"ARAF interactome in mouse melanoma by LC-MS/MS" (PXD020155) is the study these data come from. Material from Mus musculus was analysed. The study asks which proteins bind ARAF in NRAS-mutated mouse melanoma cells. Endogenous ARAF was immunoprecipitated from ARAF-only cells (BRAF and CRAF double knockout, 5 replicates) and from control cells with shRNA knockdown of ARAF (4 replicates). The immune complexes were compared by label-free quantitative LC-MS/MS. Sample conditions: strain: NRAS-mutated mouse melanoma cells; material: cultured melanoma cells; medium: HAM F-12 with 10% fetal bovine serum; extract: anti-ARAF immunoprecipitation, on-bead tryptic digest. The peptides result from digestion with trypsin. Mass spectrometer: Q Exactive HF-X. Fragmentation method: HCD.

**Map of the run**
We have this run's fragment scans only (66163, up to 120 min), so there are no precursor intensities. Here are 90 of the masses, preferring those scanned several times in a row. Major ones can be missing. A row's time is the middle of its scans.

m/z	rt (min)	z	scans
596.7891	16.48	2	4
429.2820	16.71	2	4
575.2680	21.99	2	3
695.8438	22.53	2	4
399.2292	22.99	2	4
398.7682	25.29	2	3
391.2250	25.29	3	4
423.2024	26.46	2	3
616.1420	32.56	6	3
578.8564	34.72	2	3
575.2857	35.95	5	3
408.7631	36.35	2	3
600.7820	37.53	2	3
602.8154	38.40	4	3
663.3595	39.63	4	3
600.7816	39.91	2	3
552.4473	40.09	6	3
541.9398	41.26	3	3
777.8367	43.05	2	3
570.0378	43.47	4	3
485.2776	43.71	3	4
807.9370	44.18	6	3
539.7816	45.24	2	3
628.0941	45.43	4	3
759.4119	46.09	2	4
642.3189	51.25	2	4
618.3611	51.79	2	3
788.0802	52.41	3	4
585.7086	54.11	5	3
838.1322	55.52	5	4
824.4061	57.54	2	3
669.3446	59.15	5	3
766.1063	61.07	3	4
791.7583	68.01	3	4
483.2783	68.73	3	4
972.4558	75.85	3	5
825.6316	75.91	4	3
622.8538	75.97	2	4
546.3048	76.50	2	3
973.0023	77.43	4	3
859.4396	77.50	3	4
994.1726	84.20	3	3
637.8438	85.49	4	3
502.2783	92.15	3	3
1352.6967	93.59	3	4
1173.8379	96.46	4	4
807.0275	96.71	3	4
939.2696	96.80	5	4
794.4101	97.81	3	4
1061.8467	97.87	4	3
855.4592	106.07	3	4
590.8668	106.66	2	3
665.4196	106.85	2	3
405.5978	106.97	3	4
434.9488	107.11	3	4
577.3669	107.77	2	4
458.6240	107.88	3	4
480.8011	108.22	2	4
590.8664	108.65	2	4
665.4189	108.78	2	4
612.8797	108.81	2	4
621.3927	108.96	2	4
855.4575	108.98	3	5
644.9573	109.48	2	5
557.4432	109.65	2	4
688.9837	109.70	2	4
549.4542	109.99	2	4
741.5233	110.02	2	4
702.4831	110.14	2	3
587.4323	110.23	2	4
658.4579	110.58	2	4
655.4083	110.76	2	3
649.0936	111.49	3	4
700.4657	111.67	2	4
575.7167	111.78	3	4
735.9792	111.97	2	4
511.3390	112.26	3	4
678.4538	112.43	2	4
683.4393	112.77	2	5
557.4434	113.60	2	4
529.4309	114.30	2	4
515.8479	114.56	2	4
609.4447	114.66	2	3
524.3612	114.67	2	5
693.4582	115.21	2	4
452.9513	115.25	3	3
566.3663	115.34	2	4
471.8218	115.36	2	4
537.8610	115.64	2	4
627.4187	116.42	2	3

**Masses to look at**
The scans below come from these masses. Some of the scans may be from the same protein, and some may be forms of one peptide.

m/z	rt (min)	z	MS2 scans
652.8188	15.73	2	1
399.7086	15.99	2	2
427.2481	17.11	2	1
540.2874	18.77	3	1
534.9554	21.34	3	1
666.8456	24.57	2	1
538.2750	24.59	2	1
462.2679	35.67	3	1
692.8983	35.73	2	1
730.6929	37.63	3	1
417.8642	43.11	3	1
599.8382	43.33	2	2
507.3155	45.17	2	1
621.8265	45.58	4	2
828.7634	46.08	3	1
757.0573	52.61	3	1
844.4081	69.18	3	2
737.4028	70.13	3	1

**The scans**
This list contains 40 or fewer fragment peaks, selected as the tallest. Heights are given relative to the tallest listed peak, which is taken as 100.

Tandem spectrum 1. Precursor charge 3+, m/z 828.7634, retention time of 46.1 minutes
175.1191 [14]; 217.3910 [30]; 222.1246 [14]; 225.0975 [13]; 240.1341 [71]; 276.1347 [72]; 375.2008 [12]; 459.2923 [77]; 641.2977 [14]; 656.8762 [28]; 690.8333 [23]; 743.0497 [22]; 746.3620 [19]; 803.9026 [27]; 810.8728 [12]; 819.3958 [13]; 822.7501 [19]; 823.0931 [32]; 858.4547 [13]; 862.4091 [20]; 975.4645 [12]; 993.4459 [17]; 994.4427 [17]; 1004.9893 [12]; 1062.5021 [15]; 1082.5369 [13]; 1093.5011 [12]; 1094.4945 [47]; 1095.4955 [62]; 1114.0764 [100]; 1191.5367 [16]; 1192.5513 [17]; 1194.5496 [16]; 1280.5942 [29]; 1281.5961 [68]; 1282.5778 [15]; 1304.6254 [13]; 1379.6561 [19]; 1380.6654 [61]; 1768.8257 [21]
Fragment ions: {"1114.08": "y21(2+)", "459.29": "y4", "240.13": "b2-H2O", "823.09": "precursor-NH3(3+)", "743.05": "y21(3+)", "822.75": "precursor-H2O(3+)", "1191.54": "y11", "1062.50": "y10", "858.45": "y16(2+)", "1304.63": "y12", "1004.99": "b19-NH3(2+)", "975.46": "y9"}
Best match: EKPDGELLGIKLESGEQSDPKSK [0.90]
Source protein: Treacle protein (Tcof1, O08784)

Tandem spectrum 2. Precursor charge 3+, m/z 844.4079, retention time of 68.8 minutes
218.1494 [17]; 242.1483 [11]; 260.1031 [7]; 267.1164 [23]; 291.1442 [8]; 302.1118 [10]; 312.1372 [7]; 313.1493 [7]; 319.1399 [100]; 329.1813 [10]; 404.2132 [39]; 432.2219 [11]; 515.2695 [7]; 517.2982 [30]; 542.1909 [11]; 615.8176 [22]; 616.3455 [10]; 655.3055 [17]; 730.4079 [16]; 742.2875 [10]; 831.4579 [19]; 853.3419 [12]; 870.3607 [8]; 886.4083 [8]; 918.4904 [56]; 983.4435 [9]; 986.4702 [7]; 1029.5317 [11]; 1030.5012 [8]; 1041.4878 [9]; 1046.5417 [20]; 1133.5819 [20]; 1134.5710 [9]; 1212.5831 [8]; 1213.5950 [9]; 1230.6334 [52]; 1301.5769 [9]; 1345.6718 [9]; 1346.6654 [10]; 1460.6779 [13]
Fragment ions: no ion series assigned
Best match: no peptide assigned

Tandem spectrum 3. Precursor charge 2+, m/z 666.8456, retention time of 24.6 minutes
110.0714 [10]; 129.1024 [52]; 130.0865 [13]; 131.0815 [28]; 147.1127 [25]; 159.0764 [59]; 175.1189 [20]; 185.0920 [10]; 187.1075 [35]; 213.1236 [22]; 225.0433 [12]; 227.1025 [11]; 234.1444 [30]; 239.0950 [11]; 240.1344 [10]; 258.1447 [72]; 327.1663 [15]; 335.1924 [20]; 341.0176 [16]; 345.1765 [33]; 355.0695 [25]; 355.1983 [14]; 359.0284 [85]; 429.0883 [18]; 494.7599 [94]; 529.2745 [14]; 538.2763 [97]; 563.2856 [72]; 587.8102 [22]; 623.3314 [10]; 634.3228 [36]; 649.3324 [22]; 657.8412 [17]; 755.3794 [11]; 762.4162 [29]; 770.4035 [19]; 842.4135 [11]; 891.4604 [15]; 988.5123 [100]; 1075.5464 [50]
Fragment ions: {"988.51": "y9", "538.28": "y10(2+)", "494.76": "y9(2+)", "258.14": "b3", "563.29": "y5", "159.08": "b2", "129.10": "y1-H2O", "1075.55": "y10", "634.32": "y6", "187.11": "VS internal", "345.18": "b4", "234.14": "y2", "762.42": "y7", "131.08": "a2", "147.11": "y1", "587.81": "y11(2+)", "335.19": "y3", "770.40": "b8", "657.84": "precursor-H2O(2+)", "891.46": "y8", "327.17": "b4-H2O", "355.20": "PEK internal", "529.27": "y10-H2O(2+)", "130.09": "y1-NH3", "227.10": "PE internal", "623.33": "y12(2+)", "185.09": "SP internal", "240.13": "b3-H2O"}
Best match: SAVSPEKAPMTSK [0.99]
Source protein: Treacle protein (Tcof1, O08784)

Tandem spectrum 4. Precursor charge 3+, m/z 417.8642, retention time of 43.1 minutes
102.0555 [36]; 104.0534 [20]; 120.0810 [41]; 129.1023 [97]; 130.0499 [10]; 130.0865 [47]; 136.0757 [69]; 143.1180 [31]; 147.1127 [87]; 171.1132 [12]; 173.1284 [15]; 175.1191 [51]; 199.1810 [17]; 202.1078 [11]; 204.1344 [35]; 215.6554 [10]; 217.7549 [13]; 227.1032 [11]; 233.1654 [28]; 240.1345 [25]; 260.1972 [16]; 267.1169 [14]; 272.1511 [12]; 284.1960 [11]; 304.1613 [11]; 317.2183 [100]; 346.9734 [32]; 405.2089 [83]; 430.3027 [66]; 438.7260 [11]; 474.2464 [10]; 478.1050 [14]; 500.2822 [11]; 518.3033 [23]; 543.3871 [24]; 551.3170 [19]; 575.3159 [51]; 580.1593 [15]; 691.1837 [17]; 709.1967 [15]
Fragment ions: {"317.22": "y3", "129.10": "y1-H2O", "147.11": "y1", "430.30": "y4", "130.09": "y1-NH3", "102.06": "a1", "240.13": "b2-H2O", "543.39": "y5", "691.18": "b6-H2O", "260.20": "y2", "709.20": "b6", "580.16": "b5", "284.20": "LLG internal", "215.66": "y4(2+)"}
Best match: EKPDGELLGIK with an iron(III) ion in place of three protons (+52.911 Da); the site is not settled [0.90]
Source protein: Treacle protein (Tcof1, O08784)

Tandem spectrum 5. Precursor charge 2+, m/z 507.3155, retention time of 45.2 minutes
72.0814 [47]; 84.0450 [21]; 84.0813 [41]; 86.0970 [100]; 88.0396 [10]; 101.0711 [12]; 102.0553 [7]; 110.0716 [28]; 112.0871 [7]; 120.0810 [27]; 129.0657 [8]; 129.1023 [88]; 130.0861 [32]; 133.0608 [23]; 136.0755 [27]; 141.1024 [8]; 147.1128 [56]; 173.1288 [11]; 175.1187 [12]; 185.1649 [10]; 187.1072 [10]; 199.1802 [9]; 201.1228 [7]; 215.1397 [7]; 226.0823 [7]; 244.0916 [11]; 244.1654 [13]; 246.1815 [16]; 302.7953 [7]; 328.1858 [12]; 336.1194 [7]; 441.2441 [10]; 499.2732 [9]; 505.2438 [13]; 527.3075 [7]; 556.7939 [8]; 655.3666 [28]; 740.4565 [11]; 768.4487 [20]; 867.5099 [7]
Fragment ions: {"86.10": "imm(L/I)", "129.10": "y1-H2O", "147.11": "y1", "72.08": "imm(V)", "84.08": "imm(K-NH3)", "130.09": "y1-NH3", "655.37": "b5", "84.05": "imm(Q-NH3)", "768.45": "b6", "246.18": "y2", "244.17": "y4(2+)", "101.07": "imm(Q)", "328.19": "b5(2+)", "740.46": "a6", "112.09": "imm(R-NH3)", "527.31": "b4", "867.51": "b7"}
Best match: RWLAQLVK [0.98]
Source protein: CCR4-NOT transcription complex subunit 9 (Cnot9, Q9JKY0)

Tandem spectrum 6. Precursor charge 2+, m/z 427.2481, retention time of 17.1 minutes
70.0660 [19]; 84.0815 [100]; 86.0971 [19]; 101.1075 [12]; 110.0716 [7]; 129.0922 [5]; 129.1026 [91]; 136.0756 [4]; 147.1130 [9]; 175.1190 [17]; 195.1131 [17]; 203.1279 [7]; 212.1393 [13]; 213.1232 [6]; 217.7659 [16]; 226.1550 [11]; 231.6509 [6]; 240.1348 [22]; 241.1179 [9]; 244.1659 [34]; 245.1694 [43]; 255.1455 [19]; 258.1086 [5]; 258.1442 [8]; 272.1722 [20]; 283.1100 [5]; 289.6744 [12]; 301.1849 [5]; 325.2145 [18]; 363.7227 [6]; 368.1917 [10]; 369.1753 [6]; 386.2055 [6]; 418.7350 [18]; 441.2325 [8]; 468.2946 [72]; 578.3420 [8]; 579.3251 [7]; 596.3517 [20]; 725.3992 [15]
Fragment ions: {"84.08": "imm(K-NH3)", "468.29": "y4", "240.13": "b2-H2O", "272.17": "y2", "596.35": "y5", "70.07": "imm(P)", "255.15": "y2-NH3", "418.74": "precursor-NH3(2+)", "175.12": "y1", "725.40": "y6", "101.11": "a1", "368.19": "b3-H2O", "241.12": "b2-NH3", "258.14": "b2", "579.33": "y5-NH3", "369.18": "b3-NH3", "386.21": "b3"}
Best match: KEQPVPR [0.99]
Source protein: Treacle protein (Tcof1, O08784)

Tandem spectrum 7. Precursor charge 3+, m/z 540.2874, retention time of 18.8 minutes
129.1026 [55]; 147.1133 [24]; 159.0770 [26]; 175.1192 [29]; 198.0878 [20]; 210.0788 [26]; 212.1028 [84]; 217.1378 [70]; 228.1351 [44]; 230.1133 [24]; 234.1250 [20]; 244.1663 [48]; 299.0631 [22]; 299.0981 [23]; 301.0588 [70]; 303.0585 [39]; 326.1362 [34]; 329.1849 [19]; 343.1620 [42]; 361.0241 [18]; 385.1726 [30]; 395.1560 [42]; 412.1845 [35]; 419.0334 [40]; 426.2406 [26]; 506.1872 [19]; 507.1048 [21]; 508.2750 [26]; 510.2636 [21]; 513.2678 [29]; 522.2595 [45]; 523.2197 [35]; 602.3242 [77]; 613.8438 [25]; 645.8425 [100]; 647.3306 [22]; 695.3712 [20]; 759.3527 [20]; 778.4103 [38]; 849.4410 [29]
Fragment ions: {"645.84": "y12(2+)", "212.10": "b3-H2O", "602.32": "y11(2+)", "217.14": "y4(2+)", "129.10": "y1-H2O", "778.41": "y7", "513.27": "b6", "849.44": "y8", "159.08": "b2", "613.84": "y12-CH4SO(2+)", "147.11": "y1", "230.11": "b3", "695.37": "y13(2+)", "329.18": "b4"}
Best match: ASAVSPEKAPM(+15.99)TSKAK [0.99]
Source protein: Treacle protein (Tcof1, O08784)

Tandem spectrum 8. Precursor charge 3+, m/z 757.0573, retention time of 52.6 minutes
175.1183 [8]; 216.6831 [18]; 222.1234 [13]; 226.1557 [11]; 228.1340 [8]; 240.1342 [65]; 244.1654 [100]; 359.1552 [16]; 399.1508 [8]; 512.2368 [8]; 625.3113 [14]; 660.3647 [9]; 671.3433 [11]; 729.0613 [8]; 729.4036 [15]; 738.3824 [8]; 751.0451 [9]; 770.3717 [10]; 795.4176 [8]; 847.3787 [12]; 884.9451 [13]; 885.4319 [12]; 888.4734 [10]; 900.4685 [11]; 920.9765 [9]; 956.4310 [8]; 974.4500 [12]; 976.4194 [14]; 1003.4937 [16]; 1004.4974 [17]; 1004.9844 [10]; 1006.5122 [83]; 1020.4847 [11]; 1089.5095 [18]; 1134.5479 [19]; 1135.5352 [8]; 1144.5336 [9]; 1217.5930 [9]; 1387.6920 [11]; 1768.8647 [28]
Compared with scan 1, the neutral mass is about 215.12 Da lighter. Moved by the same mass, divided by the ion's charge: scan 1's y10 to 847.38 (y8 here), y11 to 976.42 (y9 here), y12 to 1089.51 (y10 here), y21(2+) to 1006.51 (y19(2+) here), y21(3+) to 671.34 (y19(3+) here).
Fragment ions: {"244.17": "y2", "1006.51": "y19(2+)", "240.13": "b2-H2O", "1089.51": "y10", "1004.50": "b19-H2O(2+)", "976.42": "y9", "847.38": "y8", "226.16": "y2-H2O", "900.47": "y17(2+)", "671.34": "y19(3+)", "1387.69": "y13", "1004.98": "b19-NH3(2+)", "751.05": "precursor-H2O(3+)", "1217.59": "y11", "399.15": "PDGE internal", "512.24": "PDGEL internal"}
Best match: EKPDGELLGIKLESGEQSDPK [0.90]
Source protein: Treacle protein (Tcof1, O08784)

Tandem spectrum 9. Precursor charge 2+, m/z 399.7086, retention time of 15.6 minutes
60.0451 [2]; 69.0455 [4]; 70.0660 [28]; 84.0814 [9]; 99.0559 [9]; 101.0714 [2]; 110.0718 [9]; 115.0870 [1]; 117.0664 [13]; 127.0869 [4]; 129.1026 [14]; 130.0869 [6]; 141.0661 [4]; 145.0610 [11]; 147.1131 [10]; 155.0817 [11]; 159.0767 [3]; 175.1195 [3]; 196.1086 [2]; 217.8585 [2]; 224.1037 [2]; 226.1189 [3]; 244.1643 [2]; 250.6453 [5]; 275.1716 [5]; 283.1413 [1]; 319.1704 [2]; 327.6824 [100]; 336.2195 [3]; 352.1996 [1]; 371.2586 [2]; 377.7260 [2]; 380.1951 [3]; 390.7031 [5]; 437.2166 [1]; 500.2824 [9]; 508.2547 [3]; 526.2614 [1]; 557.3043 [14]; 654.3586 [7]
Fragment ions: {"327.68": "y7(2+)", "70.07": "imm(P)", "129.10": "y1-H2O", "557.30": "y6", "117.07": "a2", "155.08": "PG internal", "145.06": "b2", "147.11": "y1", "500.28": "y5", "84.08": "imm(K-NH3)", "654.36": "y7", "130.09": "y1-NH3", "275.17": "y3", "390.70": "precursor-H2O(2+)", "250.65": "y5(2+)", "127.09": "PG-CO internal", "380.20": "PGPQ internal", "508.25": "PGPQGA internal", "226.12": "PQ internal", "60.05": "imm(S)", "224.10": "b3-H2O", "101.07": "imm(Q)", "319.17": "y7-NH3(2+)", "437.22": "PGPQG internal", "283.14": "GPQ internal"}
Best match: GSPGPQGAK [0.99]
Source protein: Treacle protein (Tcof1, O08784)

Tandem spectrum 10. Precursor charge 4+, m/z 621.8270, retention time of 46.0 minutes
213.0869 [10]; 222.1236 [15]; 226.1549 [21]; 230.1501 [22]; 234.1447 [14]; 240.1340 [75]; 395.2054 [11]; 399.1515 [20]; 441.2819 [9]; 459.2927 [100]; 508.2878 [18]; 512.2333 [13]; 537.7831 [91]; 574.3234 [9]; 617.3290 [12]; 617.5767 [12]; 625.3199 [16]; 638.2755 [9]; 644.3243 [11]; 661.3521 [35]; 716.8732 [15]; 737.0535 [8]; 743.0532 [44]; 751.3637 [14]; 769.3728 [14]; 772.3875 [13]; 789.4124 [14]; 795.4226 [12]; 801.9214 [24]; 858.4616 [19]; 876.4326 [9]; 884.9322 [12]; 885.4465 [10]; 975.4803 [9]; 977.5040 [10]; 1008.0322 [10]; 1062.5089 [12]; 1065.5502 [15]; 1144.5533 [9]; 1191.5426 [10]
The same neutral mass as scan 1, in a different charge state and at about the same time. Shared peaks include scan 1's y4, y9, y10, y11, y16(2+) and y21(3+).
Fragment ions: {"459.29": "y4", "240.13": "b2-H2O", "743.05": "y21(3+)", "661.35": "y6", "801.92": "y15(2+)", "230.15": "y4(2+)", "226.15": "KP internal", "399.15": "PDGE internal", "858.46": "y16(2+)", "625.32": "PDGELL internal", "1065.55": "y20(2+)", "716.87": "y13(2+)", "234.14": "y2", "769.37": "b7", "789.41": "y7", "751.36": "b7-H2O", "772.39": "y7-NH3", "512.23": "PDGEL internal", "617.33": "precursor-H2O(4+)", "1062.51": "y10", "617.58": "precursor-H2O(4+) isotope", "644.32": "y6-NH3", "395.21": "y7(2+)", "1008.03": "y19(2+)", "213.09": "PD internal", "1191.54": "y11", "574.32": "y5", "638.28": "b6-H2O", "441.28": "y4-H2O", "975.48": "y9"}
Best match: EKPDGELLGIKLESGEQSDPKSK [0.99]
Source protein: Treacle protein (Tcof1, O08784)

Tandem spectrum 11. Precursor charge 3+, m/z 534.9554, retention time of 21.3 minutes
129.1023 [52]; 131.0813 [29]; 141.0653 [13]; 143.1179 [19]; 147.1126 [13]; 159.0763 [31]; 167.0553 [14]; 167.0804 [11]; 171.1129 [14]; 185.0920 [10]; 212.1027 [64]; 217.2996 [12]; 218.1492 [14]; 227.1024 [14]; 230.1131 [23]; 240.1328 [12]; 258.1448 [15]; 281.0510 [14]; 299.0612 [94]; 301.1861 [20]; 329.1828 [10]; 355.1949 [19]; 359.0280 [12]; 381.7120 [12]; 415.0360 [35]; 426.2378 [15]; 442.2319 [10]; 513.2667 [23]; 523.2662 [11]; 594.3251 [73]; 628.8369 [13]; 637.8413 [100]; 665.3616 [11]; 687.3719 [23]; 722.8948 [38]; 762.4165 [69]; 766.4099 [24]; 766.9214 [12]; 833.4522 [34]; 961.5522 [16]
Relative to scan 7, this peptide measures about 16.00 Da lighter. The peaks in common include that scan's b2, b3, b4, b6 and y1. Moved by the same mass, divided by the ion's charge: scan 7's y7 to 762.42, y8 to 833.45, y11(2+) to 594.33, y12(2+) to 637.84, y13(2+) to 687.37.
Fragment ions: {"637.84": "y12(2+)", "594.33": "y11(2+)", "762.42": "y7", "212.10": "b3-H2O", "129.10": "y1-H2O", "722.89": "y14(2+)", "833.45": "y8", "159.08": "b2", "131.08": "a2", "766.41": "y15(2+)", "687.37": "y13(2+)", "230.11": "b3", "513.27": "b6", "301.19": "a4", "143.12": "AV-CO internal", "355.19": "PEK internal", "961.55": "y9", "258.14": "EK internal", "218.15": "y2", "227.10": "PE internal", "171.11": "AV internal", "628.84": "y12-H2O(2+)", "141.07": "b2-H2O", "147.11": "y1", "240.13": "EK-H2O internal", "381.71": "y7(2+)", "665.36": "y6", "167.08": "SP-H2O internal", "442.23": "SPEK internal", "329.18": "b4", "185.09": "SP internal"}
Best match: ASAVSPEKAPMTSKAK [0.99]
Source protein: Treacle protein (Tcof1, O08784)

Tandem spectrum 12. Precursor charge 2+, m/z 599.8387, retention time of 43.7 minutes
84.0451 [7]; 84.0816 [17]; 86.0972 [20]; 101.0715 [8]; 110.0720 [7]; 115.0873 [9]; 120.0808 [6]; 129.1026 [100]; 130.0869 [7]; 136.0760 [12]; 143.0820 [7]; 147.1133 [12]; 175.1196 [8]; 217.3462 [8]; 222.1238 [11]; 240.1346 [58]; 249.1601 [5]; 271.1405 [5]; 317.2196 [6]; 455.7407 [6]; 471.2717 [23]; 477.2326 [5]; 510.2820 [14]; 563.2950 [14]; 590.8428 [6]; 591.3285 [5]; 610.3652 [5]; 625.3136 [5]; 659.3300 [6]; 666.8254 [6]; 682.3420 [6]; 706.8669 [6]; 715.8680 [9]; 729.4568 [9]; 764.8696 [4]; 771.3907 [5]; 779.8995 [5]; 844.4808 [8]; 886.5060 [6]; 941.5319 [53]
Fragment ions: {"129.10": "y1-H2O", "240.13": "b2-H2O", "941.53": "y9", "471.27": "y9(2+)", "86.10": "imm(L/I)", "84.08": "imm(K-NH3)", "147.11": "y1", "729.46": "y7", "844.48": "y8", "84.05": "imm(E-H2O)", "130.09": "y1-NH3", "317.22": "y3", "591.33": "precursor-NH3(2+)"}
Best match: EKPDGELLGIK [0.99]
Source protein: Treacle protein (Tcof1, O08784)

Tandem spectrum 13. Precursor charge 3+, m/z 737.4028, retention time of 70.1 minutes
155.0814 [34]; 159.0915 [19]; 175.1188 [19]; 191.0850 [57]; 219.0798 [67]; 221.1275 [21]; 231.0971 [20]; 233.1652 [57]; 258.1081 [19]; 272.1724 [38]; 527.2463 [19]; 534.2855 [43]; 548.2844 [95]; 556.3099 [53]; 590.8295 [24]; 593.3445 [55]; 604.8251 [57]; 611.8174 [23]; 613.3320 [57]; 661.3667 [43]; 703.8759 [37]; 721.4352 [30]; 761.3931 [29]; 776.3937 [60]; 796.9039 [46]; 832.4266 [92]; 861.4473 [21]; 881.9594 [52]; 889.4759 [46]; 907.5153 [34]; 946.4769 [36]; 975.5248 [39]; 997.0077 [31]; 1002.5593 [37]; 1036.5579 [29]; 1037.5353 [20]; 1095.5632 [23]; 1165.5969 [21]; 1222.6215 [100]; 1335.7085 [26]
Fragment ions: {"548.28": "b9(2+)", "776.39": "y8", "613.33": "y7", "604.83": "b10(2+)", "233.17": "a2", "556.31": "y6", "889.48": "y9", "661.37": "b11(2+)", "975.52": "y18(2+)", "1002.56": "y10", "1095.56": "b9", "221.13": "y5-H2O(2+)", "861.45": "b7"}
Best match: FISEDRLPHLLLYGPPGTGK [0.90]
Source protein: Replication factor C subunit 5 (Rfc5, Q9D0F6)
Another precursor seems to contribute: M(+15.99)ATEVAADALGEEWKGYVVR, 3+, precursor 737.70. Ions: y1 175.12, b2 219.08, y5 593.34, y6 721.44, y7 907.52, y8 1036.56, y9 1165.60, y10 1222.62, y11 1335.71

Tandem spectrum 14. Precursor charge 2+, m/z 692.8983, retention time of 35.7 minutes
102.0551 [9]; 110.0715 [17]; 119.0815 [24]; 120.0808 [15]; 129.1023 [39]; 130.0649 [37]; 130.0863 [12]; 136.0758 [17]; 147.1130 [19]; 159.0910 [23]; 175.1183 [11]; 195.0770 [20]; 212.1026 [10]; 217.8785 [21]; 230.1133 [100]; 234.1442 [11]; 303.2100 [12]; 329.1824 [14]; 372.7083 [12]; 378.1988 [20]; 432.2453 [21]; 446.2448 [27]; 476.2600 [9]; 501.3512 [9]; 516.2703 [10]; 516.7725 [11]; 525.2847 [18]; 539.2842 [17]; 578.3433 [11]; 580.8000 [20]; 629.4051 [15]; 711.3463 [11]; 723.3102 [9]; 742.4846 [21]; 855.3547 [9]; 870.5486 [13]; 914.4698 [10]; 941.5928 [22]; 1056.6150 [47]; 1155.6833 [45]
Fragment ions: {"230.11": "b2", "1056.62": "y9", "1155.68": "y10", "129.10": "y1-H2O", "941.59": "y8", "742.48": "y6", "147.11": "y1", "629.41": "y5", "329.18": "b3", "870.55": "y7", "303.21": "y2", "130.09": "y1-NH3", "578.34": "y10(2+)", "212.10": "b2-H2O", "501.35": "y4"}
Best match: TQVDAQLQVVRK [0.99]
Source protein: E3 ubiquitin-protein ligase BRE1A (Rnf20, Q5DTM8)

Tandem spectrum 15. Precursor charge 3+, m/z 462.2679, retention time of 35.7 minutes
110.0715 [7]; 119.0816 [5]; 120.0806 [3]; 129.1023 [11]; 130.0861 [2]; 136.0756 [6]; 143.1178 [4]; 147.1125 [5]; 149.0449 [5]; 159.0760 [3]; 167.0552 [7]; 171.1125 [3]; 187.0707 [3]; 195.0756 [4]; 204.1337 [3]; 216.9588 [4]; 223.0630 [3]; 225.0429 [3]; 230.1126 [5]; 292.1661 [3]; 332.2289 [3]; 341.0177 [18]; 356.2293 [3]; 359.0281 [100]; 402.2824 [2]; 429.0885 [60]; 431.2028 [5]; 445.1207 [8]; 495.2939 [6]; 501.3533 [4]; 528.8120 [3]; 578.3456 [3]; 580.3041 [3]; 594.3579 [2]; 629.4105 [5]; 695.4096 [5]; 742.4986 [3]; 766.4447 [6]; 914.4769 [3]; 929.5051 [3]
The same neutral mass as scan 14, in a different charge state and at about the same time. Recurring here: that scan's b2, y1, y4, y5, y6 and y10(2+).
Fragment ions: {"129.10": "y1-H2O", "629.41": "y5", "230.11": "b2", "147.11": "y1", "501.35": "y4", "742.50": "y6", "578.35": "y10(2+)", "528.81": "y9(2+)", "402.28": "y3", "130.09": "y1-NH3"}
Best match: TQVDAQLQVVRK [0.90]
Source protein: E3 ubiquitin-protein ligase BRE1A (Rnf20, Q5DTM8)

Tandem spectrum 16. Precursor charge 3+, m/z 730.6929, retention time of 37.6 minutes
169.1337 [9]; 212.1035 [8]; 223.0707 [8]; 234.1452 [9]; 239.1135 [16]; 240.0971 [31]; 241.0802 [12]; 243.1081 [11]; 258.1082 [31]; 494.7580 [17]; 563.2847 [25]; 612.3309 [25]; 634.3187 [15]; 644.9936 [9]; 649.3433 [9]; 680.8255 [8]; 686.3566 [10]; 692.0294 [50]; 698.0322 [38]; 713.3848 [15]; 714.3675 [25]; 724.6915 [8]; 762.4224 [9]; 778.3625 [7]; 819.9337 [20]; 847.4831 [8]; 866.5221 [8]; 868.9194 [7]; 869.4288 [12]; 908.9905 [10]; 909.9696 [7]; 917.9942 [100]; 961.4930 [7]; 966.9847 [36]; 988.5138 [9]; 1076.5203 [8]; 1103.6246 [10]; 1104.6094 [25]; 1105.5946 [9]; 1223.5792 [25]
Against scan 3, this peptide measures about 857.38 Da heavier. Shared peaks include that scan's y2, y5, y6, y7, y9 and y9(2+). Moved by the same mass, divided by the ion's charge: scan 3's y10(2+) to 966.98 (y18(2+) here).
Fragment ions: {"917.99": "y18-H3PO4(2+)", "698.03": "precursor-H3PO4(3+)", "966.98": "y18(2+)", "258.11": "b2", "240.10": "b2-H2O", "563.28": "y5", "819.93": "y16-H3PO4(2+)", "494.76": "y9(2+)", "634.32": "y6", "241.08": "b2-NH3", "869.43": "y16(2+) isotope", "234.15": "y2", "644.99": "y18(3+)", "762.42": "y7", "988.51": "y9", "724.69": "precursor-H2O(3+)", "868.92": "y16(2+)"}
Best match: EQPVPRASAVS(+79.97)PEKAPMTSK [0.55] / EQPVPRAS(+79.97)AVSPEKAPMTSK [0.20]
Positional isomers that this scan does not fully resolve.
Source protein: Treacle protein (Tcof1, O08784), if the peptide is right

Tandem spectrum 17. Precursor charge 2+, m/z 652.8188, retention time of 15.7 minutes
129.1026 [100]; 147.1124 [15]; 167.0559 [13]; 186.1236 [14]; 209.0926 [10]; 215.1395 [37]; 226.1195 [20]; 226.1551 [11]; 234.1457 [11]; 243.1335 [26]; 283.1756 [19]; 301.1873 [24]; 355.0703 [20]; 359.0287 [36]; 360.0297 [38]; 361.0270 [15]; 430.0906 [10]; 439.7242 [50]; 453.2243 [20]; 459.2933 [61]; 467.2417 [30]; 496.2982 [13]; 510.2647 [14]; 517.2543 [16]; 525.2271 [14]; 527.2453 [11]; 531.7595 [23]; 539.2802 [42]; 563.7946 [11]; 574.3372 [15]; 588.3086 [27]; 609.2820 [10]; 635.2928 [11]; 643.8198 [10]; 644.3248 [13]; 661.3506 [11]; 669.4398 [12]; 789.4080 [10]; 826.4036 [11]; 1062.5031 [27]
Relative to scan 10, this peptide measures about 1179.66 Da lighter. The peaks in common include scan 10's y2, y4, y6, y7 and y10.
Fragment ions: {"129.10": "y1-H2O", "459.29": "y4", "215.14": "a2", "1062.50": "y10", "243.13": "b2", "531.76": "y10(2+)", "147.11": "y1", "644.32": "y6-NH3", "234.15": "y2", "527.25": "b10-H2O(2+)", "661.35": "y6", "789.41": "y7", "643.82": "precursor-H2O(2+)"}
Best match: LESGEQSDPKSK [0.99]
Source protein: Treacle protein (Tcof1, O08784)

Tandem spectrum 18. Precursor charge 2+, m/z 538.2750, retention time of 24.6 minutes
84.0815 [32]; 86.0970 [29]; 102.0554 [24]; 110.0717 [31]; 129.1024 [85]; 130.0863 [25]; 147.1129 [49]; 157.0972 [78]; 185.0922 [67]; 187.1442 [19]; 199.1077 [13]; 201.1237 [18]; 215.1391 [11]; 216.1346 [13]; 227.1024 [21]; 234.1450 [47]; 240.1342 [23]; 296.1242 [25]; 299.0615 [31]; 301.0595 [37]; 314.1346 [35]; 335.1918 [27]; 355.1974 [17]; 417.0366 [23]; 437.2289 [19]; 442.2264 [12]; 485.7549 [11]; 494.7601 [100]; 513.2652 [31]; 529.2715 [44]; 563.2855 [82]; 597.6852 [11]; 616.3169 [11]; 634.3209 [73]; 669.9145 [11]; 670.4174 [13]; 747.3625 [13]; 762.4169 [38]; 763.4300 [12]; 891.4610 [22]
Compared with scan 3, this peptide measures about 257.14 Da lighter. Shared peaks include that scan's y1, y2, y3, y5, y6, y7, y8 and y9(2+). Shifted by that mass: scan 3's b8 to 513.27 (b5 here).
Fragment ions: {"494.76": "y9(2+)", "129.10": "y1-H2O", "563.29": "y5", "157.10": "a2", "634.32": "y6", "185.09": "b2", "147.11": "y1", "234.15": "y2", "529.27": "precursor-H2O(2+)", "762.42": "y7", "314.13": "b3", "84.08": "imm(K-NH3)", "513.27": "b5", "335.19": "y3", "130.09": "y1-NH3", "296.12": "b3-H2O", "102.06": "imm(E)", "891.46": "y8", "227.10": "PE internal", "437.23": "y8-H2O(2+)", "355.20": "PEK internal", "216.13": "y2-H2O", "199.11": "PE-CO internal", "442.23": "b4", "485.75": "y9-H2O(2+)", "616.32": "y6-H2O"}
Best match: SPEKAPMTSK [0.99]
Source protein: Treacle protein (Tcof1, O08784)

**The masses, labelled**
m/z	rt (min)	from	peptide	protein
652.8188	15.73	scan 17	LESGEQSDPKSK	Tcof1
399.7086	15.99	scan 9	GSPGPQGAK	Tcof1
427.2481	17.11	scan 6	KEQPVPR	Tcof1
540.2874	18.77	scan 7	ASAVSPEKAPM(+15.99)TSKAK	Tcof1
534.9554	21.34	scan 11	ASAVSPEKAPMTSKAK	Tcof1
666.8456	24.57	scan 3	SAVSPEKAPMTSK	Tcof1
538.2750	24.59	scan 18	SPEKAPMTSK	Tcof1
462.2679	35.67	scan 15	TQVDAQLQVVRK	Rnf20
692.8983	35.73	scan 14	TQVDAQLQVVRK	Rnf20
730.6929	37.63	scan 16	EQPVPRASAVS(+79.97)PEKAPMTSK (uncertain)	Tcof1, if the peptide is right
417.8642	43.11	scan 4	EKPDGELLGIK, carrying an iron(III) ion in place of three protons (+52.911 Da) at an undetermined site	Tcof1
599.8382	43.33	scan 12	EKPDGELLGIK	Tcof1
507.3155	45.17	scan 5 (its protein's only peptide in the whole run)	RWLAQLVK	Cnot9 (rests on one peptide)
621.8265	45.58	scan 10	EKPDGELLGIKLESGEQSDPKSK	Tcof1
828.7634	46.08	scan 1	EKPDGELLGIKLESGEQSDPKSK	Tcof1
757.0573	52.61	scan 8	EKPDGELLGIKLESGEQSDPK	Tcof1
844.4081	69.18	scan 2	unknown	-
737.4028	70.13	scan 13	FISEDRLPHLLLYGPPGTGK	Rfc5

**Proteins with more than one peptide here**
- Scans 1, 3, 4, 6, 7, 8, 9, 10, 11, 12, 17 and 18: 9 peptides of Treacle protein (Tcof1, O08784). These scans cover residues 1205-1227 and 1241-1272 of its 1320 residues. Scan 16 may belong here too.